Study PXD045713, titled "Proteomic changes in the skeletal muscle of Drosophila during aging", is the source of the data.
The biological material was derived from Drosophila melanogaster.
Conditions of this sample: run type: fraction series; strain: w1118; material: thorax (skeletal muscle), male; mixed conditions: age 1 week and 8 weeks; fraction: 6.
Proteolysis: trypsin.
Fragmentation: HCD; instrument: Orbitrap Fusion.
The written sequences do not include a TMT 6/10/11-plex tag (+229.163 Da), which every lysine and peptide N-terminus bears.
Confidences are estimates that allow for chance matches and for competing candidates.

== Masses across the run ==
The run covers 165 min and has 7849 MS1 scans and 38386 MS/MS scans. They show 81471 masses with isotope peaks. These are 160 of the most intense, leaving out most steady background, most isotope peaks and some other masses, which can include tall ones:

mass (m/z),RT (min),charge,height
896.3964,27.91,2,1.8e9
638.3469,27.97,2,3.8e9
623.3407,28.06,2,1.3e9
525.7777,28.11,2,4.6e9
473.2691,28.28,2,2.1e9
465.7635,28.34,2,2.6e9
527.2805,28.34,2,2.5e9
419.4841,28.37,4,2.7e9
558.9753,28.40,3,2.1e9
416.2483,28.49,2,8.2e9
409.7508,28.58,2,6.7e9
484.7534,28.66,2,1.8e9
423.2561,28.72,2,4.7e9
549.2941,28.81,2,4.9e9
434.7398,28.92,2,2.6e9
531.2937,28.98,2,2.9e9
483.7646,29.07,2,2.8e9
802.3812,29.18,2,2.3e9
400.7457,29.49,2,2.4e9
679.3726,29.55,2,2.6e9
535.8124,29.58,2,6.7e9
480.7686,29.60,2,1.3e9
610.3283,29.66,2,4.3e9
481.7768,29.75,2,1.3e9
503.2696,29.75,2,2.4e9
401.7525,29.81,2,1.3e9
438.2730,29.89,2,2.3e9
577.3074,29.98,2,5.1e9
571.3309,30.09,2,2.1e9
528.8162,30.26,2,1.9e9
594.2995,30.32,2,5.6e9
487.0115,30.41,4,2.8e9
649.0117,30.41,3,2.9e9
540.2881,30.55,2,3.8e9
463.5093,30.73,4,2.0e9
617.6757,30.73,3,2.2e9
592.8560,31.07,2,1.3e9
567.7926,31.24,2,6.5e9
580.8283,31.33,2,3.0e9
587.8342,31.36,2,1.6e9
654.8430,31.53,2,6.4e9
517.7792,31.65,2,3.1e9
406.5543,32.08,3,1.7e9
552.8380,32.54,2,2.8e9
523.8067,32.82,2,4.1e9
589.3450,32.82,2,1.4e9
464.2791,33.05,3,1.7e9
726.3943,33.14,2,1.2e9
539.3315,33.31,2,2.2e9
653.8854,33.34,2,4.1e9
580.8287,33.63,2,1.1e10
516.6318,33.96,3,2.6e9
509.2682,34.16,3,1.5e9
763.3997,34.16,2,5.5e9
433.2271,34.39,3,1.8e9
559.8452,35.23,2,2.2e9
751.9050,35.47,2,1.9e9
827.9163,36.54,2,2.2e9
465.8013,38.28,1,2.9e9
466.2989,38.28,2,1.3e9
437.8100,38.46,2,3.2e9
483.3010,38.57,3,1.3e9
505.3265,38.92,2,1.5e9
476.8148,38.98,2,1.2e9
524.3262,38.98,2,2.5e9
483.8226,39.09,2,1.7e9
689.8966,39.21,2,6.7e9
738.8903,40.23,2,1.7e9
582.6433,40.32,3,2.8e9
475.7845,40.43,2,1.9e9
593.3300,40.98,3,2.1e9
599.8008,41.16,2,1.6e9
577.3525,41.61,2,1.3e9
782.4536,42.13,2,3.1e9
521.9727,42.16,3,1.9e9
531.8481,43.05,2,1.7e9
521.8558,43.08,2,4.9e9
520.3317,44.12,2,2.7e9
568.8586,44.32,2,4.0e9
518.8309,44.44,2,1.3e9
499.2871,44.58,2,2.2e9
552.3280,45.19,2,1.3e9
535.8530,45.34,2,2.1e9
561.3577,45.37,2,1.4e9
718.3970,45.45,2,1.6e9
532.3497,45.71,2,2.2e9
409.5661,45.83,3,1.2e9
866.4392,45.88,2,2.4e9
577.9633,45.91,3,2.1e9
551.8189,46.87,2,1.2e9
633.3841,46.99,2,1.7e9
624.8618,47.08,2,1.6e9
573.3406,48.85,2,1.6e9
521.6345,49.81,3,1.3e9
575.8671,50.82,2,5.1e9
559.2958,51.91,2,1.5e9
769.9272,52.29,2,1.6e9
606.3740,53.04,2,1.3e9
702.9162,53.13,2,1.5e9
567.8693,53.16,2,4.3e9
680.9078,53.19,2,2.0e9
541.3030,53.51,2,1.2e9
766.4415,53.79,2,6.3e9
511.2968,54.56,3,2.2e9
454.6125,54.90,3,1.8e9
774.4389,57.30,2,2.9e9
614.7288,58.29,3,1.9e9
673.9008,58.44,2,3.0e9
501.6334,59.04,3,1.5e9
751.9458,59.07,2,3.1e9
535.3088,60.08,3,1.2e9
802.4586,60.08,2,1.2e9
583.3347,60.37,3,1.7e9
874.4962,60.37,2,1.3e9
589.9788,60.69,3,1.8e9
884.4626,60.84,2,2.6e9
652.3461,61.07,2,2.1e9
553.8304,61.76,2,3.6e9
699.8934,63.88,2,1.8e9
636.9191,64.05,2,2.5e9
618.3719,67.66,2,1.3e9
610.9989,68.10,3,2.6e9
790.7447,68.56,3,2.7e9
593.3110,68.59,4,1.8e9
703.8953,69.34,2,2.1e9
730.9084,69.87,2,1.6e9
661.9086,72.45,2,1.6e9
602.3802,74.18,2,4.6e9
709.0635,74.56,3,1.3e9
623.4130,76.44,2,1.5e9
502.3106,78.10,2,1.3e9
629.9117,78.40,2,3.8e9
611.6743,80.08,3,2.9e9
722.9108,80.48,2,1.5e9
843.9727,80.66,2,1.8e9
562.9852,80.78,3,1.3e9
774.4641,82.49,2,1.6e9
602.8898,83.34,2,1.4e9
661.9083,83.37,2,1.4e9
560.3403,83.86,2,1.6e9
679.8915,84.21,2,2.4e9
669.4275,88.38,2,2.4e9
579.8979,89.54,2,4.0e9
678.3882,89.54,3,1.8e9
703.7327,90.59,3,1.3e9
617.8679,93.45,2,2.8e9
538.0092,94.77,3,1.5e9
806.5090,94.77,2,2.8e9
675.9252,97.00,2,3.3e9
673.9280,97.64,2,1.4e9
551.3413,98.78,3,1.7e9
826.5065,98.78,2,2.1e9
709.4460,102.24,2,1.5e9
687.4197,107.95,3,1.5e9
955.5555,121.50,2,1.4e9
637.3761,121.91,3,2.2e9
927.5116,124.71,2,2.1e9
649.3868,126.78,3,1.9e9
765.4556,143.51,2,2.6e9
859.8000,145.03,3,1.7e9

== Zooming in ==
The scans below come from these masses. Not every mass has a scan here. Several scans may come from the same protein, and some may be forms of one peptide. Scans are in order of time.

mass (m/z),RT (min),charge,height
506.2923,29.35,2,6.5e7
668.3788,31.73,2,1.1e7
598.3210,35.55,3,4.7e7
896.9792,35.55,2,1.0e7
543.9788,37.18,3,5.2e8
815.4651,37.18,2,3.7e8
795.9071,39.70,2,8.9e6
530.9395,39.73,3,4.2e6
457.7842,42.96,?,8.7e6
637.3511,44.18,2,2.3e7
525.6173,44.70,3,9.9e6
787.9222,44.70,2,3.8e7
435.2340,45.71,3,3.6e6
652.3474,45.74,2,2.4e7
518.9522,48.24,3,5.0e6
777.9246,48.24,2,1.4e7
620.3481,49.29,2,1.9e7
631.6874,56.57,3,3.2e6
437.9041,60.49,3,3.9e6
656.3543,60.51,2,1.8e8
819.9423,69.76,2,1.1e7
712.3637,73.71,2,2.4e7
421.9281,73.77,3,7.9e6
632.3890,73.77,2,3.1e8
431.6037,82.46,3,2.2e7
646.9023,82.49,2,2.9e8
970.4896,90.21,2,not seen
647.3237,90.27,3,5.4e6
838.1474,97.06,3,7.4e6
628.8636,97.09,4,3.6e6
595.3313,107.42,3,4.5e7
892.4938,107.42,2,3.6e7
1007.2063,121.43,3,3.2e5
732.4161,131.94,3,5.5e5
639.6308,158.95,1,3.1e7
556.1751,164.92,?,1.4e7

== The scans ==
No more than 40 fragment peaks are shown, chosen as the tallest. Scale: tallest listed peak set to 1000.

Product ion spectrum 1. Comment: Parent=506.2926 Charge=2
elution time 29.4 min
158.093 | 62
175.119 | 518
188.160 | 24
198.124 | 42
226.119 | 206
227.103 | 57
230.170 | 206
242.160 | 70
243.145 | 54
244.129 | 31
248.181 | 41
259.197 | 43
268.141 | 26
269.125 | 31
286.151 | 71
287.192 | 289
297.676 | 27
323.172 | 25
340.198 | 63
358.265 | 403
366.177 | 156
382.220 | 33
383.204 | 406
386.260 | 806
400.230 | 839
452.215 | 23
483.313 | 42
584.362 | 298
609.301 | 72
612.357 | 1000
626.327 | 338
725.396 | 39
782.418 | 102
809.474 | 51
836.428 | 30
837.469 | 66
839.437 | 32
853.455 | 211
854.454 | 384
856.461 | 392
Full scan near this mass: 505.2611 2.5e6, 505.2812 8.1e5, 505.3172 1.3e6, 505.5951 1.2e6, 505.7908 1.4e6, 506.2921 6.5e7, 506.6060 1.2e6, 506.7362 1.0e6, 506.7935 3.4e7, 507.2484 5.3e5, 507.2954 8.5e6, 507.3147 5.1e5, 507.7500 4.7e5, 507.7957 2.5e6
Ions assigned:
y(1)-17	158.093
y(1)	175.119
internal PQ-28	198.124
internal PQ	226.119
internal PE	227.103
whole tag	230.170
a(1)	259.197
y(2)-17	286.151
b(1)	287.192
a(2)	358.265
y(3)-18	382.220
y(3)-17	383.204
b(2)	386.260
y(3)	400.230
internal PEPQ	452.215
b(3)	483.313
a(4)	584.362
y(5)-17	609.301
b(4)	612.357
y(5)	626.327
y(6)	725.396
a(6)	809.474
b(6)	837.469
Rank 1: GVPEPQR (99%)

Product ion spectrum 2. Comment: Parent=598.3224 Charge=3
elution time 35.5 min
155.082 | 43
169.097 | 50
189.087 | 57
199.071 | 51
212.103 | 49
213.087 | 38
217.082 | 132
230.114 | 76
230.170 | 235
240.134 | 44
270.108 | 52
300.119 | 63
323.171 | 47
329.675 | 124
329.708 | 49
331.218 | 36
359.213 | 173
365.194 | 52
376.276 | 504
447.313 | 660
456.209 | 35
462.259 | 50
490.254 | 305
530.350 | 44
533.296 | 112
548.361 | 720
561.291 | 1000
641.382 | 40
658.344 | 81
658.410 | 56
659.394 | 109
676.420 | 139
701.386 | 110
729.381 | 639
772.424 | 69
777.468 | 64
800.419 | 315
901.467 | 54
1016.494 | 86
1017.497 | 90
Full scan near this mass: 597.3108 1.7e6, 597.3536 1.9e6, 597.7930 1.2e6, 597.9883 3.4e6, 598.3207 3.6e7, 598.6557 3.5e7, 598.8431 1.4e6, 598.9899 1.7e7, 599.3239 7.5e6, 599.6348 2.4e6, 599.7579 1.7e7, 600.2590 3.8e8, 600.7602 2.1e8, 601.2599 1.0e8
Ions assigned:
internal AP	169.097
internal TD-28	189.087
internal TD-18	199.071
internal TQ-18	212.103
internal TD	217.082
internal TQ	230.114
whole tag	230.170
internal APA	240.134
y(4)-18^2	329.708
a(1)	331.218
b(1)	359.213
y(1)	376.276
y(2)	447.313
internal PAATD	456.209
a(2)	462.259
b(2)	490.254
y(3)-18	530.350
a(3)	533.296
y(3)	548.361
b(3)	561.291
b(4)	658.344
y(4)-18	658.410
y(4)-17	659.394
y(4)	676.420
a(5)	701.386
b(5)	729.381
a(6)	772.424
y(5)	777.468
b(6)	800.419
b(7)	901.467
b(8)	1016.494
b(8) isotope	1017.497
Rank 1: EMAPAATDTQTAK (99%)

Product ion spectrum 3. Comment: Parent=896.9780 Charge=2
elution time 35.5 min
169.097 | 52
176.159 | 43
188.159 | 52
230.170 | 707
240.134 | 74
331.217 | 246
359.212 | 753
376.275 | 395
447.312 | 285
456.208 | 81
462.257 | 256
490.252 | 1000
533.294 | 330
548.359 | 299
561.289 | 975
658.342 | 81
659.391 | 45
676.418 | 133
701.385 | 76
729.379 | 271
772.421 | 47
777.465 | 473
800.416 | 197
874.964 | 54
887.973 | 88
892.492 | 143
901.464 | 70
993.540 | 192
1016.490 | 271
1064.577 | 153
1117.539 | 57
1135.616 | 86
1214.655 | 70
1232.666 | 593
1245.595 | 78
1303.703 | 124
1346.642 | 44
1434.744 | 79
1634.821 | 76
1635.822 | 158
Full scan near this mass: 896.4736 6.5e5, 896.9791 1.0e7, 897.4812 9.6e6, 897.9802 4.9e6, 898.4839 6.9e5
The same neutral mass as scan 2, at another charge and at about the same time. Recurring here: scan 2's b(6), b(7), b(8), y(1), y(2), y(3), y(4) and y(5).
Ions assigned:
internal AP	169.097
whole tag	230.170
internal APA	240.134
a(1)	331.217
b(1)	359.212
y(1)	376.275
y(2)	447.312
internal PAATD	456.208
a(2)	462.257
b(2)	490.252
a(3)	533.294
y(3)	548.359
b(3)	561.289
b(4)	658.342
y(4)-17	659.391
y(4)	676.418
a(5)	701.385
b(5)	729.379
a(6)	772.421
y(5)	777.465
b(6)	800.416
prec-18^2	887.973
y(6)	892.492
b(7)	901.464
y(7)	993.540
b(8)	1016.490
y(8)	1064.577
b(9)	1117.539
y(9)	1135.616
y(10)-18	1214.655
y(10)	1232.666
b(10)	1245.595
y(11)	1303.703
b(11)	1346.642
y(12)	1434.744
Rank 1: EMAPAATDTQTAK (99%)

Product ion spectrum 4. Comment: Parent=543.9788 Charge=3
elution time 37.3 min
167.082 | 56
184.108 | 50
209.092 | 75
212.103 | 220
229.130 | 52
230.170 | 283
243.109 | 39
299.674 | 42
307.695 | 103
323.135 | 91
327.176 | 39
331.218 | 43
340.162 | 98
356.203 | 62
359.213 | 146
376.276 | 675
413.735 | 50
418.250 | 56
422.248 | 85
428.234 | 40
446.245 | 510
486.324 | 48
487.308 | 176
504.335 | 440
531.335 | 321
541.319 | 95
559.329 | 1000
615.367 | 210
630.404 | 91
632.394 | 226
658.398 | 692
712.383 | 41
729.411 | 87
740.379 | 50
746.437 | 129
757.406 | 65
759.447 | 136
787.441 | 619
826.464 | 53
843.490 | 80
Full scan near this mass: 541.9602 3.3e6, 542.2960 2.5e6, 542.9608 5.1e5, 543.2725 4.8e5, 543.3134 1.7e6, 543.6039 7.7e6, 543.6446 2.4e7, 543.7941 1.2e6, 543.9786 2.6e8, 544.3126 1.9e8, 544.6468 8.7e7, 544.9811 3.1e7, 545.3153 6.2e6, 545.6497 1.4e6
Ions assigned:
internal PN-28	184.108
internal PN	212.103
whole tag	230.170
internal NQ	243.109
a(1)	331.218
internal PNQ	340.162
b(1)	359.213
y(1)	376.276
y(5)-17^2	413.735
a(2)	418.250
y(5)^2	422.248
b(2)-18	428.234
b(2)	446.245
y(2)-18	486.324
y(2)-17	487.308
y(2)	504.335
a(3)	531.335
b(3)-18	541.319
b(3)	559.329
y(3)-17	615.367
a(4)	630.404
y(3)	632.394
b(4)	658.398
y(4)-17	729.411
y(4)	746.437
a(5)	759.447
b(5)	787.441
y(5)-17	826.464
y(5)	843.490
Rank 1: ESIVEPNQQK (99%)

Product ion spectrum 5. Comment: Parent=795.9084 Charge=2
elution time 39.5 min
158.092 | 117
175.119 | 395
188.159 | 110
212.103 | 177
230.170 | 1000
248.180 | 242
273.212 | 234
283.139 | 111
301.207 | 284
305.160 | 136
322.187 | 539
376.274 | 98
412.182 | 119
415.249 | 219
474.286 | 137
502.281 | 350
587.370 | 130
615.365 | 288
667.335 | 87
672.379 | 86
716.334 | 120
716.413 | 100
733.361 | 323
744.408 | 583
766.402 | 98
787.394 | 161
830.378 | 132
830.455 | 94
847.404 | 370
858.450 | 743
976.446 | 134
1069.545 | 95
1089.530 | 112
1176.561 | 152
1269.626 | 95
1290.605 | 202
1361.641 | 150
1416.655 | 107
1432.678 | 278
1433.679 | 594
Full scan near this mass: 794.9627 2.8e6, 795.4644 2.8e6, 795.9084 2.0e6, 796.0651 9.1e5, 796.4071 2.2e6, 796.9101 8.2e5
Ions assigned:
y(1)-17	158.092
y(1)	175.119
internal NP	212.103
whole tag	230.170
a(1)	273.212
internal PNA	283.139
b(1)	301.207
y(2)-17	305.160
y(2)	322.187
internal PNAE	412.182
b(2)	415.249
a(3)	474.286
b(3)	502.281
a(4)	587.370
b(4)	615.365
y(6)-17	716.334
a(5)	716.413
y(6)	733.361
b(5)	744.408
prec-17^2	787.394
y(7)-17	830.378
a(6)	830.455
y(7)	847.404
b(6)	858.450
y(8)	976.446
b(8)	1069.545
y(9)	1089.530
y(10)	1176.561
b(10)	1269.626
y(11)	1290.605
Rank 1: ANSLENPNAEFR (99%)

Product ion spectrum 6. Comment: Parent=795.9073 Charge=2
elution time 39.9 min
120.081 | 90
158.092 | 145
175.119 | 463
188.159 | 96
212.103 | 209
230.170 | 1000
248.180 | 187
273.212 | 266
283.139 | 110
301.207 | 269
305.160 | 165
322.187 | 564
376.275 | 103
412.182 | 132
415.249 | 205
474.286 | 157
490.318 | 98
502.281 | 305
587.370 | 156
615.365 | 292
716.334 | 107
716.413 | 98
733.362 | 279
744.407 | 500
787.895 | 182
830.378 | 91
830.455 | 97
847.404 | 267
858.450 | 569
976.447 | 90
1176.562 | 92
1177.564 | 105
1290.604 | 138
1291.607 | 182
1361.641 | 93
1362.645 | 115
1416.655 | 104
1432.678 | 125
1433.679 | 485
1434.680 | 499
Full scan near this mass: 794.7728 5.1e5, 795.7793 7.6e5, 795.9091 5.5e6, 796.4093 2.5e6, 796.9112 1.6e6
The same precursor as scan 5 and at about the same time. Shared peaks include scan 5's b(6), y(1), y(2), y(6), y(7), y(8), y(10) and y(11).
Ions assigned:
Imm-F	120.081
y(1)-17	158.092
y(1)	175.119
internal NP	212.103
whole tag	230.170
a(1)	273.212
internal PNA	283.139
b(1)	301.207
y(2)-17	305.160
y(2)	322.187
internal PNAE	412.182
b(2)	415.249
a(3)	474.286
b(3)	502.281
a(4)	587.370
b(4)	615.365
y(6)-17	716.334
a(5)	716.413
y(6)	733.362
b(5)	744.407
y(7)-17	830.378
a(6)	830.455
y(7)	847.404
b(6)	858.450
y(8)	976.447
y(10)	1176.562
y(10) isotope	1177.564
y(11)	1290.604
y(11) isotope	1291.607
Rank 1: ANSLENPNAEFR (99%)

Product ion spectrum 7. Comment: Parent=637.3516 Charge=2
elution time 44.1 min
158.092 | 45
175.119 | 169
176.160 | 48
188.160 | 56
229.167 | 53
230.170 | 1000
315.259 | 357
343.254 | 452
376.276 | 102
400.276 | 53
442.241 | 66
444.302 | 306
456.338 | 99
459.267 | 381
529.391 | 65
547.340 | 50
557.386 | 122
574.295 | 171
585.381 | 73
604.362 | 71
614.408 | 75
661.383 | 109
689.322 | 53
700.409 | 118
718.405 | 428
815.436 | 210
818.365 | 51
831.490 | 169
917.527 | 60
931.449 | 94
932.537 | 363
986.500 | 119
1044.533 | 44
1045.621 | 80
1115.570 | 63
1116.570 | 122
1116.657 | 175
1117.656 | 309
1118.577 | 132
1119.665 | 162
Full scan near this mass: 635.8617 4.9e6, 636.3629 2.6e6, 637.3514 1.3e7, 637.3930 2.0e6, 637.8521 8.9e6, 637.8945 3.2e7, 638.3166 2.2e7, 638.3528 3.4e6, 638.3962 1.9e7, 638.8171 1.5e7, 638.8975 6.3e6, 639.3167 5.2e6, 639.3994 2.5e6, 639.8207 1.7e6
Ions assigned:
y(1)-17	158.092
y(1)	175.119
whole tag	230.170
a(1)	315.259
b(1)	343.254
y(4)-17	442.241
b(2)	456.338
y(4)	459.267
a(3)	557.386
y(5)	574.295
b(3)	585.381
y(6)	689.322
b(4)	700.409
b(5)	815.436
y(7)	818.365
y(8)	931.449
b(7)	986.500
Rank 1: LIEDDNGIR (99%)
Another precursor seems to contribute: ITIGGGGNK, charge 2, m/z 637.89; its peaks: y(1) 376.276, b(2) 444.302, y(3) 547.340, y(4) 604.362, b(4) 614.408, y(5) 661.383, y(6) 718.405, y(7) 831.490, y(8) 932.537

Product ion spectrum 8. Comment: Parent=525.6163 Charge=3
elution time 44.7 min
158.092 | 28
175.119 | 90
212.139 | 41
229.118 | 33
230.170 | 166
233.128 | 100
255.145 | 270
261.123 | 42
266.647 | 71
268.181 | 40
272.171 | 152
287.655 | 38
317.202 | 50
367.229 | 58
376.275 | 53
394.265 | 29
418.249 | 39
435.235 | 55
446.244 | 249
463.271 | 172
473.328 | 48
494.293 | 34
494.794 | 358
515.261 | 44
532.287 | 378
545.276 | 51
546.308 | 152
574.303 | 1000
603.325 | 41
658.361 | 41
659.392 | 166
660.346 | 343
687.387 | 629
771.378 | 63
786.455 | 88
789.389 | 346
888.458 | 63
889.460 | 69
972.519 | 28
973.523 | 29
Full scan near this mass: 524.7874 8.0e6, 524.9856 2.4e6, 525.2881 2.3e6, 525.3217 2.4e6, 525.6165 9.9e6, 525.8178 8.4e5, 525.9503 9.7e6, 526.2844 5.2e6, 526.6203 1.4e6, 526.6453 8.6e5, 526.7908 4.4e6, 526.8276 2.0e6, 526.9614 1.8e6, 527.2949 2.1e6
Ions assigned:
y(1)-17	158.092
y(1)	175.119
internal VE	229.118
whole tag	230.170
internal PY-28	233.128
y(2)-17	255.145
internal PY	261.123
y(4)^2	266.647
y(2)	272.171
b(1)	317.202
a(2)	418.249
y(3)	435.235
b(2)	446.244
y(4)-17	515.261
y(4)	532.287
a(3)	546.308
b(3)	574.303
y(5)	603.325
a(4)	659.392
y(6)	660.346
b(4)	687.387
y(7)-18	771.378
b(5)	786.455
y(7)	789.389
y(8)	888.458
y(8) isotope	889.460
b(7)	972.519
b(7) isotope	973.523
Rank 1: SEQLVEGAPYPR (99%)

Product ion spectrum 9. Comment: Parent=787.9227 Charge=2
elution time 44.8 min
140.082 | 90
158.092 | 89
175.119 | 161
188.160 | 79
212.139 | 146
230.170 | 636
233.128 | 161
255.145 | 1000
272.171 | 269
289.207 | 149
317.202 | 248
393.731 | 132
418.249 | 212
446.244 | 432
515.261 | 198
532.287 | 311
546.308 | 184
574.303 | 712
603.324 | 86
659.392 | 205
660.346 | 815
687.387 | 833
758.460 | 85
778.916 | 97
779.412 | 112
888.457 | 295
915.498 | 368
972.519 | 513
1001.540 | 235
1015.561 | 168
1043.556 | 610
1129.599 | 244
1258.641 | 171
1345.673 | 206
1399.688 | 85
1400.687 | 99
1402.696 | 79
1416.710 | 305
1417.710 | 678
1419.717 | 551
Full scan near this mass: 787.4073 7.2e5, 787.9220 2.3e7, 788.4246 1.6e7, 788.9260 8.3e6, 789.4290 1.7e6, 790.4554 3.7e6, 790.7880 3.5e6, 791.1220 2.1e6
The same neutral mass as scan 8, in a different charge state and at about the same time. Shared peaks include that scan's b(4), b(7), y(1), y(2), y(4), y(5), y(6) and y(8).
Ions assigned:
y(1)-17	158.092
y(1)	175.119
whole tag	230.170
y(2)-17	255.145
y(2)	272.171
a(1)	289.207
b(1)	317.202
a(2)	418.249
b(2)	446.244
y(4)-17	515.261
y(4)	532.287
a(3)	546.308
b(3)	574.303
y(5)	603.324
a(4)	659.392
y(6)	660.346
b(4)	687.387
prec-18^2	778.916
prec-17^2	779.412
y(8)	888.457
b(6)	915.498
b(7)	972.519
y(9)	1001.540
a(8)	1015.561
b(8)	1043.556
y(10)	1129.599
y(11)	1258.641
Rank 1: SEQLVEGAPYPR (99%)

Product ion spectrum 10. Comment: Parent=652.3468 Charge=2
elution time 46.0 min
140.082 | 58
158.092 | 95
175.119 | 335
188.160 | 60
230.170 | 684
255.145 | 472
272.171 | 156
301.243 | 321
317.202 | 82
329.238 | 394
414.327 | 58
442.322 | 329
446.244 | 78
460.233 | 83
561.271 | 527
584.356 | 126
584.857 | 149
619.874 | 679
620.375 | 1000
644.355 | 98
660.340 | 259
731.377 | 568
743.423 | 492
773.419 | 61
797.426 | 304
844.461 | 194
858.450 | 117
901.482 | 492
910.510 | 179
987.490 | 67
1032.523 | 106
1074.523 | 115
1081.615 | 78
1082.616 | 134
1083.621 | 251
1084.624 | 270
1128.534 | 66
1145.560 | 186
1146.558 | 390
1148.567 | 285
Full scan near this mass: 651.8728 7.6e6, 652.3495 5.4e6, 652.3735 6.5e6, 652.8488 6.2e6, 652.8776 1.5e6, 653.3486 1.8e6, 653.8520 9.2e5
Ions assigned:
y(1)-17	158.092
y(1)	175.119
whole tag	230.170
y(2)-17	255.145
y(2)	272.171
b(1)	317.202
b(2)	446.244
y(4)	460.233
b(3)	561.271
y(6)	644.355
b(4)	660.340
b(5)	731.377
y(7)	743.423
b(6)	844.461
y(8)	858.450
b(7)	901.482
y(9)	987.490
b(8)	1032.523
Rank 1: SEDVAIGMPR (99%)

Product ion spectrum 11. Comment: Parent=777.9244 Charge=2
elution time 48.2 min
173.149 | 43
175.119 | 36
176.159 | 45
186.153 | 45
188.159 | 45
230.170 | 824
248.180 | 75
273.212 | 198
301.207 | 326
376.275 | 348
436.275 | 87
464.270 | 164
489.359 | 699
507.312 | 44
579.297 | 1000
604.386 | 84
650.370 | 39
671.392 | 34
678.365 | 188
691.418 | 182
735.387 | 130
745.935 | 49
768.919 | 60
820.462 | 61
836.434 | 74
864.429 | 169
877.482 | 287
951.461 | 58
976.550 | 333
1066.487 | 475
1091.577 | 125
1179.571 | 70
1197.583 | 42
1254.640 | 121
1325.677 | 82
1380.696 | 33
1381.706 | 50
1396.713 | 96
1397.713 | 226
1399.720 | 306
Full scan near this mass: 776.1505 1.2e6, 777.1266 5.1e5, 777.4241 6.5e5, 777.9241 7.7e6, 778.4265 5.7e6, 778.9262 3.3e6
Ions assigned:
whole tag	230.170
a(1)	273.212
b(1)	301.207
y(1)	376.275
a(2)	436.275
b(2)	464.270
y(2)	489.359
b(3)	579.297
y(3)	604.386
a(4)	650.370
b(4)	678.365
y(4)	691.418
b(5)	735.387
prec-18^2	768.919
y(5)	820.462
a(6)	836.434
b(6)	864.429
y(6)	877.482
b(7)	951.461
y(7)	976.550
b(8)	1066.487
y(8)	1091.577
b(9)	1179.571
y(9)	1254.640
Rank 1: AYDVGESDLK (99%)

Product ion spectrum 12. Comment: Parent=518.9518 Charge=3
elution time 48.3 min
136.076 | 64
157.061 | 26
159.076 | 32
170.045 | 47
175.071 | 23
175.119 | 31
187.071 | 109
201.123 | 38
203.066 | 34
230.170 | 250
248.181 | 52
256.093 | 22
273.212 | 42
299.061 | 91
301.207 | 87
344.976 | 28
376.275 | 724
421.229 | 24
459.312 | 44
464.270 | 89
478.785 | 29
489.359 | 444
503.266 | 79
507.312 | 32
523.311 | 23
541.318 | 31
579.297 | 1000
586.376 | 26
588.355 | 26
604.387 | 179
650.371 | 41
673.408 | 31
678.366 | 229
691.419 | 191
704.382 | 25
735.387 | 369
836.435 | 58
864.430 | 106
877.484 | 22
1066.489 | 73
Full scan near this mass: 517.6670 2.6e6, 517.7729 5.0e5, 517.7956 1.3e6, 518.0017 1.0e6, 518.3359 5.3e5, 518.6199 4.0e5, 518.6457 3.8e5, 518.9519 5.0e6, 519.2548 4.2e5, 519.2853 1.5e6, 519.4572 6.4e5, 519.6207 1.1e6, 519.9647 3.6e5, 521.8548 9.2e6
Same neutral mass as scan 11, in a different charge state and at about the same time. The peaks in common include scan 11's b(5), b(6), b(8), y(1), y(2), y(3), y(4) and y(6).
Ions assigned:
Imm-Y	136.076
internal GE-28	159.076
internal SD-28	175.071
internal GE	187.071
internal SD	203.066
whole tag	230.170
a(1)	273.212
b(1)	301.207
y(1)	376.275
b(2)	464.270
y(2)	489.359
b(3)	579.297
y(3)-18	586.376
y(3)	604.387
a(4)	650.371
y(4)-18	673.408
b(4)	678.366
y(4)	691.419
b(5)	735.387
a(6)	836.435
b(6)	864.430
y(6)	877.484
b(8)	1066.489
Rank 1: AYDVGESDLK (99%)

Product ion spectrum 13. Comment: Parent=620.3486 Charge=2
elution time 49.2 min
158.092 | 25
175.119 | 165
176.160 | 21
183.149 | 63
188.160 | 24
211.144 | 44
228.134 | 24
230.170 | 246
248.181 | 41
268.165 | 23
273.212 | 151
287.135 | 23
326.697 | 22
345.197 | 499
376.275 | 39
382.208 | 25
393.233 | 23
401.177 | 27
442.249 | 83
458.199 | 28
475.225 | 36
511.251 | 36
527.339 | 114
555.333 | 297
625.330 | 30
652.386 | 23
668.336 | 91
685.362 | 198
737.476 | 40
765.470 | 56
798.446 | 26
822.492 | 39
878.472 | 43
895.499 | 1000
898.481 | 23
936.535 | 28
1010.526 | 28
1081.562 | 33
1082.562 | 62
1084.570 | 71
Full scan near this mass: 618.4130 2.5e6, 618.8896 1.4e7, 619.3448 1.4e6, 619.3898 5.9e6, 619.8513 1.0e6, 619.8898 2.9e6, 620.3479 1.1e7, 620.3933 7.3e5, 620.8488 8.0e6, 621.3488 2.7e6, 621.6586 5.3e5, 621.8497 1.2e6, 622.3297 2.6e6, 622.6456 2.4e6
Ions assigned:
y(1)-17	158.092
y(1)	175.119
internal PL-28	183.149
internal PL	211.144
whole tag	230.170
internal PIG	268.165
y(2)-17	287.135
b(1)	345.197
internal PIGN	382.208
y(3)-17	401.177
b(2)	442.249
y(4)-17	458.199
y(4)	475.225
internal PIGNE	511.251
a(3)	527.339
b(3)	555.333
b(4)	652.386
y(6)-17	668.336
y(6)	685.362
a(5)	737.476
b(5)	765.470
y(7)	798.446
b(6)	822.492
y(8)-17	878.472
y(8)	895.499
b(7)	936.535
Rank 1: DPLPIGNER (99%)

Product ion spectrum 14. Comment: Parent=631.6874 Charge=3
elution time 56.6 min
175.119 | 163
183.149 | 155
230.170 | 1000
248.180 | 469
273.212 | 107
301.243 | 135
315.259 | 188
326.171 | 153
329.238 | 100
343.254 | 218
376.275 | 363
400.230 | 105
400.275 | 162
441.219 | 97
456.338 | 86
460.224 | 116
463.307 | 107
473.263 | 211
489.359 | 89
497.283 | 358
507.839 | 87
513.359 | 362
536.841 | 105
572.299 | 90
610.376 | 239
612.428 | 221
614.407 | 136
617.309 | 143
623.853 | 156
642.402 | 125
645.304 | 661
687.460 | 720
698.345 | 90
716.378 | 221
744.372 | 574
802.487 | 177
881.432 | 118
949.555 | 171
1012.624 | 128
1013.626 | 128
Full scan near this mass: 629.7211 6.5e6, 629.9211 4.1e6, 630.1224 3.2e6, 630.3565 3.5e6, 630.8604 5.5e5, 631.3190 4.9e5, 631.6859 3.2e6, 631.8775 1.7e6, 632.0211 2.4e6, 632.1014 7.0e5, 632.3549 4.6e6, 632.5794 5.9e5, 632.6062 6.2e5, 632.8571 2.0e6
Ions assigned:
whole tag	230.170
internal PLD	326.171
b(6)^2	441.219
b(2)	460.224
y(2)	489.359
a(4)	617.309
b(4)	645.304
y(4)	687.460
a(5)	716.378
b(5)	744.372
y(5)	802.487
b(6)	881.432
y(7)	1012.624
y(7) isotope	1013.626
Rank 1: DDGQVHPLDPTKL (99%)

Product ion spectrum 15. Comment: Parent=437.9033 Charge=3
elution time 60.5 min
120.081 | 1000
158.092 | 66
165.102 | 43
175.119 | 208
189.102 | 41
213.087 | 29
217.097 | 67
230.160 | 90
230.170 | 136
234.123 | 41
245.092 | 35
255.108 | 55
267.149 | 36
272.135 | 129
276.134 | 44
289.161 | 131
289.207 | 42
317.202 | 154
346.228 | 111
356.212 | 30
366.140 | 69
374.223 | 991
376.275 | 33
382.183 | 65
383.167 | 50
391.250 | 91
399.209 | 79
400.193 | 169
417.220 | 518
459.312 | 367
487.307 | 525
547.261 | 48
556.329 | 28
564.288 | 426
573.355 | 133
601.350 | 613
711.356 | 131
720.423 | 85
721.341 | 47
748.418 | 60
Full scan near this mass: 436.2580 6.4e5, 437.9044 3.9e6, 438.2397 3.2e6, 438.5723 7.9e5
Ions assigned:
Imm-F	120.081
y(1)-17	158.092
y(1)	175.119
whole tag	230.170
y(2)-17	272.135
internal FQ	276.134
y(2)	289.161
a(1)	289.207
b(1)	317.202
a(2)	346.228
b(2)-18	356.212
b(2)	374.223
y(3)-18	399.209
y(3)-17	400.193
y(3)	417.220
a(3)	459.312
b(3)	487.307
y(4)-17	547.261
y(4)	564.288
a(4)	573.355
b(4)	601.350
y(5)	711.356
a(5)	720.423
b(5)	748.418
Rank 1: SGINFFQNR (99%)

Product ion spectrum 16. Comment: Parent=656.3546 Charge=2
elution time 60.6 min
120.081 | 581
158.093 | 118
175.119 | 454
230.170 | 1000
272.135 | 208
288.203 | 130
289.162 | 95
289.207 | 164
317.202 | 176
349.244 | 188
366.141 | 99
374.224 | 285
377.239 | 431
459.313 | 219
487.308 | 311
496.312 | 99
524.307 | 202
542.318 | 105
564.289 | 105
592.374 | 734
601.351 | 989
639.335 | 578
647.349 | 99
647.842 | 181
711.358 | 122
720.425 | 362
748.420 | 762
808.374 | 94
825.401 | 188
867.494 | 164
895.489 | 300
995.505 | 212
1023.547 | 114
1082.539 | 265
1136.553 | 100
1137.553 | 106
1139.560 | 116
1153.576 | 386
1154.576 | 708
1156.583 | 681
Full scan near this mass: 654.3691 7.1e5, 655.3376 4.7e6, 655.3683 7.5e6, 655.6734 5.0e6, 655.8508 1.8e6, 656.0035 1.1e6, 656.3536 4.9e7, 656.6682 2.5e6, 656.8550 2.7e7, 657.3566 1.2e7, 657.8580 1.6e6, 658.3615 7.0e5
The same neutral mass as scan 15, at another charge and at about the same time. Recurring here: that scan's b(2), b(3), b(4), b(5), y(1), y(2), y(4) and y(5).
Ions assigned:
Imm-F	120.081
y(1)-17	158.093
y(1)	175.119
whole tag	230.170
y(2)-17	272.135
y(2)	289.162
a(1)	289.207
b(1)	317.202
b(2)	374.224
a(3)	459.313
b(3)	487.308
y(4)	564.289
b(4)	601.351
prec-18^2	647.349
prec-17^2	647.842
y(5)	711.358
a(5)	720.425
b(5)	748.420
y(6)-17	808.374
y(6)	825.401
a(6)	867.494
b(6)	895.489
y(8)	995.505
b(7)	1023.547
Rank 1: SGINFFQNR (99%)

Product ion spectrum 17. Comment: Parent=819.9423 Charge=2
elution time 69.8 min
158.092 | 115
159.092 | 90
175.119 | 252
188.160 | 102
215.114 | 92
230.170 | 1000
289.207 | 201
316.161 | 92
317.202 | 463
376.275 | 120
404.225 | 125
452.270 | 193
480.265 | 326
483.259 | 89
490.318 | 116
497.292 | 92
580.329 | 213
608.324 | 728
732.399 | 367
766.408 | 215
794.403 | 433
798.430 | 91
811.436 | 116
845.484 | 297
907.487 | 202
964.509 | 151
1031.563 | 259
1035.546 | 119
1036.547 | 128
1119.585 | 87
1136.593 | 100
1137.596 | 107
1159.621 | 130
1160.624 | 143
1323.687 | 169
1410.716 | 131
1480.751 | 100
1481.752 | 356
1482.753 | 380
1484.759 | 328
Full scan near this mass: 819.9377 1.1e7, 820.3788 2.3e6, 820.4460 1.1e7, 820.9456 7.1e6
Ions assigned:
y(1)-17	158.092
Imm-W	159.092
y(1)	175.119
y(2)-17	215.114
whole tag	230.170
a(1)	289.207
y(3)-17	316.161
b(1)	317.202
y(4)	404.225
a(2)	452.270
b(2)	480.265
a(3)	580.329
b(3)	608.324
y(8)	732.399
a(4)	766.408
b(4)	794.403
prec-17^2	811.436
y(9)	845.484
b(5)	907.487
b(6)	964.509
y(10)	1031.563
b(7)	1035.546
b(7) isotope	1036.547
b(8)	1136.593
b(8) isotope	1137.596
y(11)	1159.621
y(11) isotope	1160.624
Rank 1: SYQWLGATVATGR (99%)

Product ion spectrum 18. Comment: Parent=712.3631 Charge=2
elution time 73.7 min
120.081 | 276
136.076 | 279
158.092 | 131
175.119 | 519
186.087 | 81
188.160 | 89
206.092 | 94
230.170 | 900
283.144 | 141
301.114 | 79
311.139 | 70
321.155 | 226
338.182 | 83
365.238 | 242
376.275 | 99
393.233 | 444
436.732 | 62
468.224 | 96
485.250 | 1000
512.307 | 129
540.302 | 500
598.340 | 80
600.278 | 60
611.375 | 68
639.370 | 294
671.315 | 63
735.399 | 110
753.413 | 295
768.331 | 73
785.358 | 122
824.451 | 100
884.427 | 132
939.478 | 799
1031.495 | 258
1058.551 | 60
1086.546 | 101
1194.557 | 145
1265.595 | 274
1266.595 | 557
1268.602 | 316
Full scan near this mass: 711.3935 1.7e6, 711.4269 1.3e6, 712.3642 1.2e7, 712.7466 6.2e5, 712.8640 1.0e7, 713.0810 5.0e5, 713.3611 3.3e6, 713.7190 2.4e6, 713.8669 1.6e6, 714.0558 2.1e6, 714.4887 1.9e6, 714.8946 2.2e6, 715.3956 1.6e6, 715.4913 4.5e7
Ions assigned:
Imm-F	120.081
Imm-Y	136.076
y(1)-17	158.092
y(1)	175.119
internal NA	186.087
whole tag	230.170
internal FY-28	283.144
internal NAD	301.114
internal FY	311.139
y(2)-17	321.155
y(2)	338.182
a(1)	365.238
b(1)	393.233
y(3)-17	468.224
y(3)	485.250
a(2)	512.307
b(2)	540.302
y(4)	600.278
a(3)	611.375
b(3)	639.370
y(5)	671.315
b(4)-18	735.399
b(4)	753.413
y(6)-17	768.331
y(6)	785.358
b(5)	824.451
y(7)	884.427
b(6)	939.478
y(8)	1031.495
a(7)	1058.551
b(7)	1086.546
Rank 1: YFVNADFYR (99%)

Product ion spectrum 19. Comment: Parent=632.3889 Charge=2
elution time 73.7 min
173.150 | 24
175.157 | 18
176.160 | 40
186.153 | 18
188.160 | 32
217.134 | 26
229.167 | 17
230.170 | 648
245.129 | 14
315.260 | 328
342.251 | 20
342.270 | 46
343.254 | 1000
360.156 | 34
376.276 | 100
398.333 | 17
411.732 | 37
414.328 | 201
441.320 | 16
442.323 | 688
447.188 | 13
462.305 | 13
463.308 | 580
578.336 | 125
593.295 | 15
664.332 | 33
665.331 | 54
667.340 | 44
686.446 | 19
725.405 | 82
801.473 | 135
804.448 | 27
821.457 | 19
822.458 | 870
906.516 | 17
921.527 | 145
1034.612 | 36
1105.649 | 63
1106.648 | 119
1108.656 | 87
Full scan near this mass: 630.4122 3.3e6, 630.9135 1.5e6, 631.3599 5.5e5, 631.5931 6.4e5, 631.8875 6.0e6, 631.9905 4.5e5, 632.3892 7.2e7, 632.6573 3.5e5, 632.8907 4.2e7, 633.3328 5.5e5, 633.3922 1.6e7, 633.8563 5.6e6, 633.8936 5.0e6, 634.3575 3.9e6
Ions assigned:
internal PF-28	217.134
whole tag	230.170
internal PF	245.129
a(1)	315.260
b(1)	343.254
internal PFD	360.156
y(1)	376.276
y(5)^2	411.732
a(2)	414.328
b(2)	442.323
internal PFDS	447.188
y(2)	463.308
y(3)	578.336
b(4)	686.446
y(4)	725.405
b(5)	801.473
y(5)-18	804.448
y(5)	822.458
y(6)	921.527
Rank 1: LVPFDSK (99%)

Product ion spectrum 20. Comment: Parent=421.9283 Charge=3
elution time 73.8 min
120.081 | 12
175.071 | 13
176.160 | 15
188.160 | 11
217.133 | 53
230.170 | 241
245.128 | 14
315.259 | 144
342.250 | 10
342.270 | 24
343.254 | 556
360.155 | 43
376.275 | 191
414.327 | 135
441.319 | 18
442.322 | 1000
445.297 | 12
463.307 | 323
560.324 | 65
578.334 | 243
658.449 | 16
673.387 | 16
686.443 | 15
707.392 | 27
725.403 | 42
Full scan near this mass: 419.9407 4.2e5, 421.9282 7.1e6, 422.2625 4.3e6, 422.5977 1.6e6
The same neutral mass as scan 19, at another charge and at about the same time. Recurring here: scan 19's b(1), b(2), b(4), y(1), y(2), y(3) and y(4).
Ions assigned:
Imm-F	120.081
internal PF-28	217.133
whole tag	230.170
internal PF	245.128
a(1)	315.259
b(1)	343.254
internal PFD	360.155
y(1)	376.275
a(2)	414.327
b(2)	442.322
y(2)-18	445.297
y(2)	463.307
y(3)-18	560.324
y(3)	578.334
a(4)	658.449
b(4)	686.443
y(4)-18	707.392
y(4)	725.403
Rank 1: LVPFDSK (99%)

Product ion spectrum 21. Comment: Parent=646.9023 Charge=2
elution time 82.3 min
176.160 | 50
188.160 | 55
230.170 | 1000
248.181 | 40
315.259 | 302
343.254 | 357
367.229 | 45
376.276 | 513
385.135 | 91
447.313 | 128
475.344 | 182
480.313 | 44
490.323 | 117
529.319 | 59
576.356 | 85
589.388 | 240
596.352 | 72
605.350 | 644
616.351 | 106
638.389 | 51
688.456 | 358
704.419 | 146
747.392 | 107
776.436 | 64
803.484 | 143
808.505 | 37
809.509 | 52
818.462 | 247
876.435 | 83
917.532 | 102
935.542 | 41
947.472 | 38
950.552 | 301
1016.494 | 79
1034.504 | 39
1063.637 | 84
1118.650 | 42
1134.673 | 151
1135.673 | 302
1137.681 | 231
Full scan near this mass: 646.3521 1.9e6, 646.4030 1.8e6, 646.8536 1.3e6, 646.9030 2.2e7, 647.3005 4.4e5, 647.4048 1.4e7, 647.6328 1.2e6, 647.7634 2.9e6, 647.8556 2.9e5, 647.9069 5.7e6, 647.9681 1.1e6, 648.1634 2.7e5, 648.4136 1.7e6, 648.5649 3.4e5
Ions assigned:
whole tag	230.170
a(1)	315.259
b(1)	343.254
y(1)	376.276
y(2)	475.344
b(2)	490.323
y(3)	589.388
b(3)	605.350
prec-17^2	638.389
y(4)	688.456
b(4)	704.419
y(5)	803.484
b(5)	818.462
b(6)	917.532
y(6)	950.552
Rank 1: IFDVNVK (99%)

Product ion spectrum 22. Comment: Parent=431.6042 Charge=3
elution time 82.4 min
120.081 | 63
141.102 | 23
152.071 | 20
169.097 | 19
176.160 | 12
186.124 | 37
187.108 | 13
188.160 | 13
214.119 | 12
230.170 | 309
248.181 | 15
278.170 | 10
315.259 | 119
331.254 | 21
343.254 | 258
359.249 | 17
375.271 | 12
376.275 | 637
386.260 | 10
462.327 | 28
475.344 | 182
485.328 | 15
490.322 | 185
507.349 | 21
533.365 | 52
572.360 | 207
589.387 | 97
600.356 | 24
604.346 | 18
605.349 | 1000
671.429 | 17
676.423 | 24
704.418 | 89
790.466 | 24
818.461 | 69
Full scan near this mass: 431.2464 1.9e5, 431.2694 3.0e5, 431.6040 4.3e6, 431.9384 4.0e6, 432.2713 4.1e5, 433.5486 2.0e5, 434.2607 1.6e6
Same neutral mass as scan 21, in a different charge state and at about the same time. Shared peaks include that scan's b(1), b(2), b(3), b(4), b(5), y(1), y(2) and y(3).
Ions assigned:
Imm-F	120.081
internal VN-28	186.124
internal VN	214.119
whole tag	230.170
a(1)	315.259
b(1)	343.254
y(1)-17	359.249
y(1)	376.275
a(2)	462.327
y(2)	475.344
b(2)	490.322
y(3)-17	572.360
y(3)	589.387
b(3)	605.349
y(4)-17	671.429
a(4)	676.423
b(4)	704.418
a(5)	790.466
b(5)	818.461
Rank 1: IFDVNVK (99%)

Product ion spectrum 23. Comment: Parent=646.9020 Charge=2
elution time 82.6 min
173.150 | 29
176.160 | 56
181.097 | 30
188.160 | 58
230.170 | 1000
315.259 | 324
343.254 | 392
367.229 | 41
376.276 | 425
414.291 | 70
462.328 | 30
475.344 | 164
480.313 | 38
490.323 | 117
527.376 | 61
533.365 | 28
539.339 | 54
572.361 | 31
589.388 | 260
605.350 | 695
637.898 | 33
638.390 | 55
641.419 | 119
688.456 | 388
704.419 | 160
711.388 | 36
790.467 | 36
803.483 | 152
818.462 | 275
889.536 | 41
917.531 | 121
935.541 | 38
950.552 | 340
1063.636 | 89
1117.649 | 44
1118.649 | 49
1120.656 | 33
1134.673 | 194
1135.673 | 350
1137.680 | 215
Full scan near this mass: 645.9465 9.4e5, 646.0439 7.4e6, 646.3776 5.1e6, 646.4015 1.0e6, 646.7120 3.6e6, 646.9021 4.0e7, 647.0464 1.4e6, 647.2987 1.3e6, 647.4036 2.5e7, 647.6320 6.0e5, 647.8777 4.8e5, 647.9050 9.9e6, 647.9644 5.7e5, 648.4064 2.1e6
The same precursor as scan 21 and at about the same time. Recurring here: that scan's b(5), b(6), y(1), y(2), y(3), y(4), y(5) and y(6).
Ions assigned:
whole tag	230.170
a(1)	315.259
b(1)	343.254
y(1)	376.276
a(2)	462.328
y(2)	475.344
b(2)	490.323
y(3)-17	572.361
y(3)	589.388
b(3)	605.350
prec-18^2	637.898
prec-17^2	638.390
y(4)	688.456
b(4)	704.419
a(5)	790.467
y(5)	803.483
b(5)	818.462
a(6)	889.536
b(6)	917.531
y(6)	950.552
Rank 1: IFDVNVK (99%)

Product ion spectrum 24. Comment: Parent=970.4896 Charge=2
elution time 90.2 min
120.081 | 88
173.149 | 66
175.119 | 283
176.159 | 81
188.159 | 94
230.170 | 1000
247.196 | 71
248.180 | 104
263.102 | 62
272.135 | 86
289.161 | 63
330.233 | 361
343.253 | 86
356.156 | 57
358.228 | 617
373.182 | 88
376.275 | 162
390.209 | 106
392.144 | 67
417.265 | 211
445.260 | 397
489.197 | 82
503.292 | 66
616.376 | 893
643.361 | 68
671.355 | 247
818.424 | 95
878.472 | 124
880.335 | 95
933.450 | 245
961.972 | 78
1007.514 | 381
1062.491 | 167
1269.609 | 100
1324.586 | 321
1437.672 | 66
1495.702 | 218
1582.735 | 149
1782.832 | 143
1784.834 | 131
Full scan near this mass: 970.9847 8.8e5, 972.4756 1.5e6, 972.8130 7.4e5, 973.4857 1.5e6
Ions assigned:
Imm-F	120.081
y(1)	175.119
whole tag	230.170
internal FD	263.102
y(2)-17	272.135
y(2)	289.161
a(1)	330.233
b(1)	358.228
y(3)-17	373.182
y(3)	390.209
internal EFD	392.144
a(2)	417.265
b(2)	445.260
internal PEFD	489.197
y(4)	503.292
y(5)	616.376
a(4)	643.361
b(4)	671.355
b(5)	818.424
y(7)	878.472
b(6)	933.450
prec-17^2	961.972
y(8)	1007.514
b(7)	1062.491
y(10)	1269.609
b(9)	1324.586
b(10)	1437.672
y(12)	1495.702
y(13)	1582.735
Rank 1: QSPEFDEFDLITNR (90%)

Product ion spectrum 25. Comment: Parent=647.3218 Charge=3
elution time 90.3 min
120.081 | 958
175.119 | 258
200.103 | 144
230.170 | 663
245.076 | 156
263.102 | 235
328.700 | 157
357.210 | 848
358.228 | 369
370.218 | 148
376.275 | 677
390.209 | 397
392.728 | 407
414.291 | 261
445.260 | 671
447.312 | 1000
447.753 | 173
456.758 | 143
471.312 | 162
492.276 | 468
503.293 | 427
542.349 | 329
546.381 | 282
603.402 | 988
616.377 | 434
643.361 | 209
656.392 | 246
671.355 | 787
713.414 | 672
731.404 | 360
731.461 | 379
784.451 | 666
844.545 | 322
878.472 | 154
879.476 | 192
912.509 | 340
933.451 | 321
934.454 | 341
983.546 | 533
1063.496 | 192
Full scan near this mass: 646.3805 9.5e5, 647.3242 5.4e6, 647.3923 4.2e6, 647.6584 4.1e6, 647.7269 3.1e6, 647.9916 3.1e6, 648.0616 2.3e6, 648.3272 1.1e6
The same neutral mass as scan 24, in a different charge state and at about the same time. Recurring here: scan 24's b(2), b(4), b(6), y(1), y(3), y(4), y(5) and y(7).
Ions assigned:
Imm-F	120.081
y(1)	175.119
whole tag	230.170
b(1)	358.228
y(3)	390.209
b(2)	445.260
y(4)	503.293
y(5)	616.377
a(4)	643.361
b(4)	671.355
y(6)	731.404
y(7)	878.472
b(6)	933.451
b(6) isotope	934.454
Rank 1: QSPEFDEFDLITNR (99%)
Another precursor seems to contribute: AIGANGAQAILQGVAK, charge 3, m/z 647.39; its peaks: y(1) 376.275, b(2) 414.291, y(2) 447.312, b(3) 471.312, b(4) 542.349, y(3) 546.381, y(4) 603.402, b(5) 656.392, b(6) 713.414, y(5) 731.461, b(7) 784.451, y(6) 844.545, b(8) 912.509, b(9) 983.546

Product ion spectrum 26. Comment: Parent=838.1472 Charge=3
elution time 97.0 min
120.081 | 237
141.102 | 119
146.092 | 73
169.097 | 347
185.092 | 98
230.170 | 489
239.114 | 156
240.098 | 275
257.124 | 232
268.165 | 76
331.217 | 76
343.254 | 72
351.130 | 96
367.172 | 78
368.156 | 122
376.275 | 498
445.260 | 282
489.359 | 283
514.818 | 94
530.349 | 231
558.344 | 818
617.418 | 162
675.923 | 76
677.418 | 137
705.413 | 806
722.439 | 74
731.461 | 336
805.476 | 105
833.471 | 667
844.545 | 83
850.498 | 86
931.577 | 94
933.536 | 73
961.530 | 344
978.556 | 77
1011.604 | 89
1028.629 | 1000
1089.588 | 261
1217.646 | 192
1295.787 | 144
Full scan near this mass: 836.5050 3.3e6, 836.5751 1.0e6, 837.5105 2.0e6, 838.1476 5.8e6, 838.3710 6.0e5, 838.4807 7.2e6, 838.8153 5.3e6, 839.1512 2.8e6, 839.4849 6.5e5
Ions assigned:
Imm-F	120.081
internal PA-28	141.102
internal PA	169.097
internal PS	185.092
whole tag	230.170
internal QQ	257.124
internal PAV	268.165
b(1)	331.217
y(1)	376.275
b(2)	445.260
y(2)	489.359
y(7)^2	514.818
a(3)	530.349
b(3)	558.344
y(3)	617.418
a(4)	677.418
b(4)	705.413
y(4)	731.461
a(5)	805.476
b(5)	833.471
y(5)	844.545
y(6)	931.577
a(6)	933.536
b(6)	961.530
y(7)-17	1011.604
y(7)	1028.629
b(7)	1089.588
b(8)	1217.646
y(10)	1295.787
Rank 1: TNLFQQQQPAVPSINQLK (99%)

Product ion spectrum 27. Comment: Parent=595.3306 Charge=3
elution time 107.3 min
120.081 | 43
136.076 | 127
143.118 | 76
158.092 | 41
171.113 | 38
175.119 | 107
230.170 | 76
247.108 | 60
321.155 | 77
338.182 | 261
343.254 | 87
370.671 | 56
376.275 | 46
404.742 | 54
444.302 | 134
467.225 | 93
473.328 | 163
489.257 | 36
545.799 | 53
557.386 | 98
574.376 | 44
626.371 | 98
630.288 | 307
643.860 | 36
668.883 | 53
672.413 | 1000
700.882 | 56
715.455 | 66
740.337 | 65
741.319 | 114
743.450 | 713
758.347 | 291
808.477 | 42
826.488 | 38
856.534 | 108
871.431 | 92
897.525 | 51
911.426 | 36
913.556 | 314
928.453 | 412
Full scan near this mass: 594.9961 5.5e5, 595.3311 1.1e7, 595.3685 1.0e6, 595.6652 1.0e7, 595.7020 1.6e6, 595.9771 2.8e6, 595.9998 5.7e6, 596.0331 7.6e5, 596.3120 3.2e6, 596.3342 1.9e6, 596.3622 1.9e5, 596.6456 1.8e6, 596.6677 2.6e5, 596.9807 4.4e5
Ions assigned:
Imm-Y	136.076
internal LG-28	143.118
y(1)-17	158.092
internal LG	171.113
y(1)	175.119
whole tag	230.170
y(2)-17	321.155
y(2)	338.182
b(1)	343.254
y(5)-18^2	370.671
b(2)	444.302
y(3)	467.225
b(3)	557.386
y(4)	630.288
b(4)	672.413
a(5)	715.455
y(5)-18	740.337
y(5)-17	741.319
b(5)	743.450
y(5)	758.347
b(6)	856.534
y(6)	871.431
y(7)-17	911.426
b(7)	913.556
y(7)	928.453
Rank 1: LTLDALGLQYEYR (99%)

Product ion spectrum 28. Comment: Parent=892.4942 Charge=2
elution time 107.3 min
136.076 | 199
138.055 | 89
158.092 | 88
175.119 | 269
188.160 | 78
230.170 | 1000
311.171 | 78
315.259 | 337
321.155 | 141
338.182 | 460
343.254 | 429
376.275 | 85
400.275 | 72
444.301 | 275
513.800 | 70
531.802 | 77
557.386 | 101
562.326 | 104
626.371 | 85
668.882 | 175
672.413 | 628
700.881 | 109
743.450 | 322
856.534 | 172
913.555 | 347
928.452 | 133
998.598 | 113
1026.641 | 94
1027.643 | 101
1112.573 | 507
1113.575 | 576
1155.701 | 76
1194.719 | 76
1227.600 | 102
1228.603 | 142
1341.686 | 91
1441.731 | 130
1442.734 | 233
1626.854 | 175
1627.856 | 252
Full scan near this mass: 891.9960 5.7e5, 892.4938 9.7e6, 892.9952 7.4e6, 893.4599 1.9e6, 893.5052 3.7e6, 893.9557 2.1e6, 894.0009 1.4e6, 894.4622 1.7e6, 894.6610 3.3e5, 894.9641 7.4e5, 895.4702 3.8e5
The same neutral mass as scan 27, in a different charge state and at about the same time. Recurring here: scan 27's b(3), b(4), b(5), b(6), b(7), y(1), y(2) and y(7).
Ions assigned:
Imm-Y	136.076
y(1)-17	158.092
y(1)	175.119
whole tag	230.170
a(1)	315.259
y(2)-17	321.155
y(2)	338.182
b(1)	343.254
b(2)	444.301
b(3)	557.386
b(4)	672.413
b(5)	743.450
b(6)	856.534
b(7)	913.555
y(7)	928.452
b(8)	1026.641
b(8) isotope	1027.643
y(9)	1112.573
y(9) isotope	1113.575
y(10)	1227.600
y(10) isotope	1228.603
y(12)	1441.731
Rank 1: LTLDALGLQYEYR (99%)

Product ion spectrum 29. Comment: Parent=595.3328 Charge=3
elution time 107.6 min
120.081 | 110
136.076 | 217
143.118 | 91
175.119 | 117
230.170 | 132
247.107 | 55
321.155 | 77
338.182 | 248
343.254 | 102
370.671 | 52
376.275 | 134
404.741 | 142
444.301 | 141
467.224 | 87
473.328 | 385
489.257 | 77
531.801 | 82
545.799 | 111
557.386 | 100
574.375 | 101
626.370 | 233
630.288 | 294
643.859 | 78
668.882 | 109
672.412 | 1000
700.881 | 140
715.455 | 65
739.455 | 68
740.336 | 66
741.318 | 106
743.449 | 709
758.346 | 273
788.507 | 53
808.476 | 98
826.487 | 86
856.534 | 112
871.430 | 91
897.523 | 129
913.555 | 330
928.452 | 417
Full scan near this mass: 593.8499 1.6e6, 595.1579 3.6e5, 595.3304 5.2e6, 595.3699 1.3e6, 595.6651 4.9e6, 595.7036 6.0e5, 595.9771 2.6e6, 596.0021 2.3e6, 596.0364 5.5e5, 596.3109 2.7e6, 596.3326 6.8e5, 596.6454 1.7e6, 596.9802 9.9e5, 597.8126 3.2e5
Same neutral mass as scan 28, in a different charge state and at about the same time. Recurring here: scan 28's b(3), b(4), b(5), b(6), b(7), y(1), y(2) and y(7).
Ions assigned:
Imm-Y	136.076
y(1)	175.119
whole tag	230.170
y(2)-17	321.155
y(2)	338.182
b(1)	343.254
y(5)-18^2	370.671
b(2)	444.301
y(3)	467.224
b(3)	557.386
y(4)	630.288
b(4)	672.412
a(5)	715.455
y(5)-18	740.336
y(5)-17	741.318
b(5)	743.449
y(5)	758.346
b(6)	856.534
y(6)	871.430
b(7)	913.555
y(7)	928.452
Rank 1: LTLDALGLQYEYR (99%)

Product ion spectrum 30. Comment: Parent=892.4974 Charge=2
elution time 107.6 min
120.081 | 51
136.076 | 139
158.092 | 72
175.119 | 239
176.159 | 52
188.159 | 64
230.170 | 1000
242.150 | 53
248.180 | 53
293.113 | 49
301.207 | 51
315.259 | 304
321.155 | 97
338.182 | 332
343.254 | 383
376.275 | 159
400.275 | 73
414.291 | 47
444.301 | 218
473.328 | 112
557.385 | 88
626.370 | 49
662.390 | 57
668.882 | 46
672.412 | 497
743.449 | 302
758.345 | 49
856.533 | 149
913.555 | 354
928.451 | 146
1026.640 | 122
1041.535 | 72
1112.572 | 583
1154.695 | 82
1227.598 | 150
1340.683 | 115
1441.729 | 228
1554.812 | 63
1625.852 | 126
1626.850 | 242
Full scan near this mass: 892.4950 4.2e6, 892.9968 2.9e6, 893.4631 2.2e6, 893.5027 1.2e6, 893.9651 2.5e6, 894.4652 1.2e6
Same neutral mass as scan 29, at another charge and at about the same time. The peaks in common include scan 29's b(4), b(5), b(6), b(7), y(1), y(2), y(5) and y(7).
Ions assigned:
Imm-Y	136.076
y(1)-17	158.092
y(1)	175.119
whole tag	230.170
internal LQ	242.150
internal YE	293.113
a(1)	315.259
y(2)-17	321.155
y(2)	338.182
b(1)	343.254
b(2)	444.301
b(3)	557.385
b(4)	672.412
b(5)	743.449
y(5)	758.345
b(6)	856.533
b(7)	913.555
y(7)	928.451
b(8)	1026.640
y(8)	1041.535
y(9)	1112.572
b(9)	1154.695
y(10)	1227.598
y(11)	1340.683
y(12)	1441.729
Rank 1: LTLDALGLQYEYR (99%)

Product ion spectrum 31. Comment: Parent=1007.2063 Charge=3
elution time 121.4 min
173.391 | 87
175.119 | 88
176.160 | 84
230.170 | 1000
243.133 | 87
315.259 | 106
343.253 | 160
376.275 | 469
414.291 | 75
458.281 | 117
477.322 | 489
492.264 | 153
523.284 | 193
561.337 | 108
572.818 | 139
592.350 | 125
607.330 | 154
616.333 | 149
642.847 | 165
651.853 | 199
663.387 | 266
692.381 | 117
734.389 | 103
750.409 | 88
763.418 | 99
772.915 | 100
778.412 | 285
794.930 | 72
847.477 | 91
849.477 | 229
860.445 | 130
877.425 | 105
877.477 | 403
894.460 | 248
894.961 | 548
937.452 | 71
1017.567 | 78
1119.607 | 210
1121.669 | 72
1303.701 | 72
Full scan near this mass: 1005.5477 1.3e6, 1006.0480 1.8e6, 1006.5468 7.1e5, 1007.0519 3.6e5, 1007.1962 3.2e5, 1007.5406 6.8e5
Ions assigned:
whole tag	230.170
internal LE	243.133
y(1)	376.275
y(2)	477.322
b(7)^2	523.284
b(8)^2	572.818
y(3)	592.350
b(9)-18^2	607.330
b(9)^2	616.333
b(10)-18^2	642.847
b(10)^2	651.853
y(4)	663.387
b(12)^2	772.915
a(5)	849.477
b(5)-17	860.445
b(5)	877.477
b(14)^2	894.460
y(8)	1119.607
Rank 1: RDNYVPAVSALEQDIIEVDADTK (98%)

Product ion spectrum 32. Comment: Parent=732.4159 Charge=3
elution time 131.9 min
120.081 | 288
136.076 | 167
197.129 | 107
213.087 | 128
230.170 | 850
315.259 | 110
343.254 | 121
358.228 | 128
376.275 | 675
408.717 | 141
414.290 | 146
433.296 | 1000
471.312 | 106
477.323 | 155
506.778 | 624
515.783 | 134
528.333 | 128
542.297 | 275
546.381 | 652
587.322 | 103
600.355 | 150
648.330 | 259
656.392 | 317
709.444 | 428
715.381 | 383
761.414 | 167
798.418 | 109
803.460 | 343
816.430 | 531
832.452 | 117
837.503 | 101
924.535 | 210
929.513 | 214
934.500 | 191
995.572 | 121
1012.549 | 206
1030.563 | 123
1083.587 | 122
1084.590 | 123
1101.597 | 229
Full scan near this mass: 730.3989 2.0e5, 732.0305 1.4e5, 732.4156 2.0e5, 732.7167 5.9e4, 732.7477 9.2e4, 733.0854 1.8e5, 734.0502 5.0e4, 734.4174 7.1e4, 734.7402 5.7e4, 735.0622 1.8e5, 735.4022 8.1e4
Ions assigned:
Imm-Y	136.076
whole tag	230.170
b(1)	358.228
y(1)	376.275
y(2)	433.296
b(2)	471.312
y(3)	546.381
b(3)	600.355
y(4)	709.444
b(4)	715.381
b(5)-18	798.418
b(5)	816.430
y(5)	837.503
y(6)	924.535
b(6)	929.513
y(7)	995.572
b(7)-18	1012.549
b(7)	1030.563
b(8)-18	1083.587
b(8)-18 isotope	1084.590
b(8)	1101.597
Rank 1: QLEDTLTAVASQYLGK (99%)

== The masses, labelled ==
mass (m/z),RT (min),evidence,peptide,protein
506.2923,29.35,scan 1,GVPEPQR,GH07444p (Q9VZF1)
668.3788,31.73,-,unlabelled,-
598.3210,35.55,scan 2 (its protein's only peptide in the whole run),EMAPAATDTQTAK,NADP-retinol dehydrogenase (Q7JUS1) (rests on one peptide)
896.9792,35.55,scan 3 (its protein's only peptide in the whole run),EMAPAATDTQTAK,NADP-retinol dehydrogenase (Q7JUS1) (rests on one peptide)
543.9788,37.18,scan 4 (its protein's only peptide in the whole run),ESIVEPNQQK,ND-PDSW (rests on one peptide)
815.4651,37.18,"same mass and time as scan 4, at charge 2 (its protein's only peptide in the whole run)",ESIVEPNQQK,ND-PDSW (rests on one peptide)
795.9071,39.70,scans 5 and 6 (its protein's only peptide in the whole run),ANSLENPNAEFR,Cyp6g1 (rests on one peptide)
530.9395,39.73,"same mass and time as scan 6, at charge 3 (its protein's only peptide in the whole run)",ANSLENPNAEFR,Cyp6g1 (rests on one peptide)
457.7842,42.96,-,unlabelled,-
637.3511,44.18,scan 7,LIEDDNGIR,GH07444p (Q9VZF1)
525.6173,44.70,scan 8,SEQLVEGAPYPR,if
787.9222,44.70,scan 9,SEQLVEGAPYPR,if
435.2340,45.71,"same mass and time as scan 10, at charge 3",SEDVAIGMPR,if
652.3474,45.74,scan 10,SEDVAIGMPR,if
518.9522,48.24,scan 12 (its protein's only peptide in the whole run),AYDVGESDLK,"Uncharacterized protein, isoform A (Q9VL46) (rests on one peptide)"
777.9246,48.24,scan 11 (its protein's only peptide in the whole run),AYDVGESDLK,"Uncharacterized protein, isoform A (Q9VL46) (rests on one peptide)"
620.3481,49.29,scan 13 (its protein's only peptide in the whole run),DPLPIGNER,AGO1 (rests on one peptide)
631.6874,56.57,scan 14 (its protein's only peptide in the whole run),DDGQVHPLDPTKL,GH04973p (Q9VIV6) (rests on one peptide)
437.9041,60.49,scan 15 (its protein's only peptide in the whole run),SGINFFQNR,IP16861p (A2RVF1) (rests on one peptide)
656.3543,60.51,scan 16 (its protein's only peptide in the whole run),SGINFFQNR,IP16861p (A2RVF1) (rests on one peptide)
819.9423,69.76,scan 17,SYQWLGATVATGR,if
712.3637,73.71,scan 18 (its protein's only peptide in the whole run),YFVNADFYR,Serine protease K12H4.7 (Q9VS02) (rests on one peptide)
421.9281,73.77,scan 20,LVPFDSK,if
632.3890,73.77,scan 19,LVPFDSK,if
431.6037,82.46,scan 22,IFDVNVK,Dhrs4
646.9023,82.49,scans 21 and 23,IFDVNVK,Dhrs4
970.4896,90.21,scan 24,QSPEFDEFDLITNR,lqf
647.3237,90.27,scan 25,QSPEFDEFDLITNR,lqf
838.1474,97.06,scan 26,TNLFQQQQPAVPSINQLK,lqf
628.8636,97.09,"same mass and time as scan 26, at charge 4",TNLFQQQQPAVPSINQLK,lqf
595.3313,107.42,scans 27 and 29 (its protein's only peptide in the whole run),LTLDALGLQYEYR,GstE9-RA (rests on one peptide)
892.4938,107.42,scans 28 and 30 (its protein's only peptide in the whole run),LTLDALGLQYEYR,GstE9-RA (rests on one peptide)
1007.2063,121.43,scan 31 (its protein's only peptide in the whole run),RDNYVPAVSALEQDIIEVDADTK,RpS17 (rests on one peptide)
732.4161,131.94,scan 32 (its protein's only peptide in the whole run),QLEDTLTAVASQYLGK,pcm (rests on one peptide)
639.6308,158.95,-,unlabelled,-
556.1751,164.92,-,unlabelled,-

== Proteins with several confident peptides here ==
- Scans 1 and 7: 2 peptides of GH07444p (Dmel\CG1309, Q9VZF1). These scans cover residues 18-24 and 208-216 of its 524 residues.
- Scans 8, 9, 10, 17, 19 and 20: 4 peptides of Integrin alpha-PS2 (if, P12080). These scans cover residues 106-112, 127-139, 293-302 and 453-464 of its 1396 residues.
- Scans 24, 25 and 26: 2 peptides of FI19443p1 (lqf, Q9VS85). These scans cover residues 475-488 and 585-602 of its 831 residues.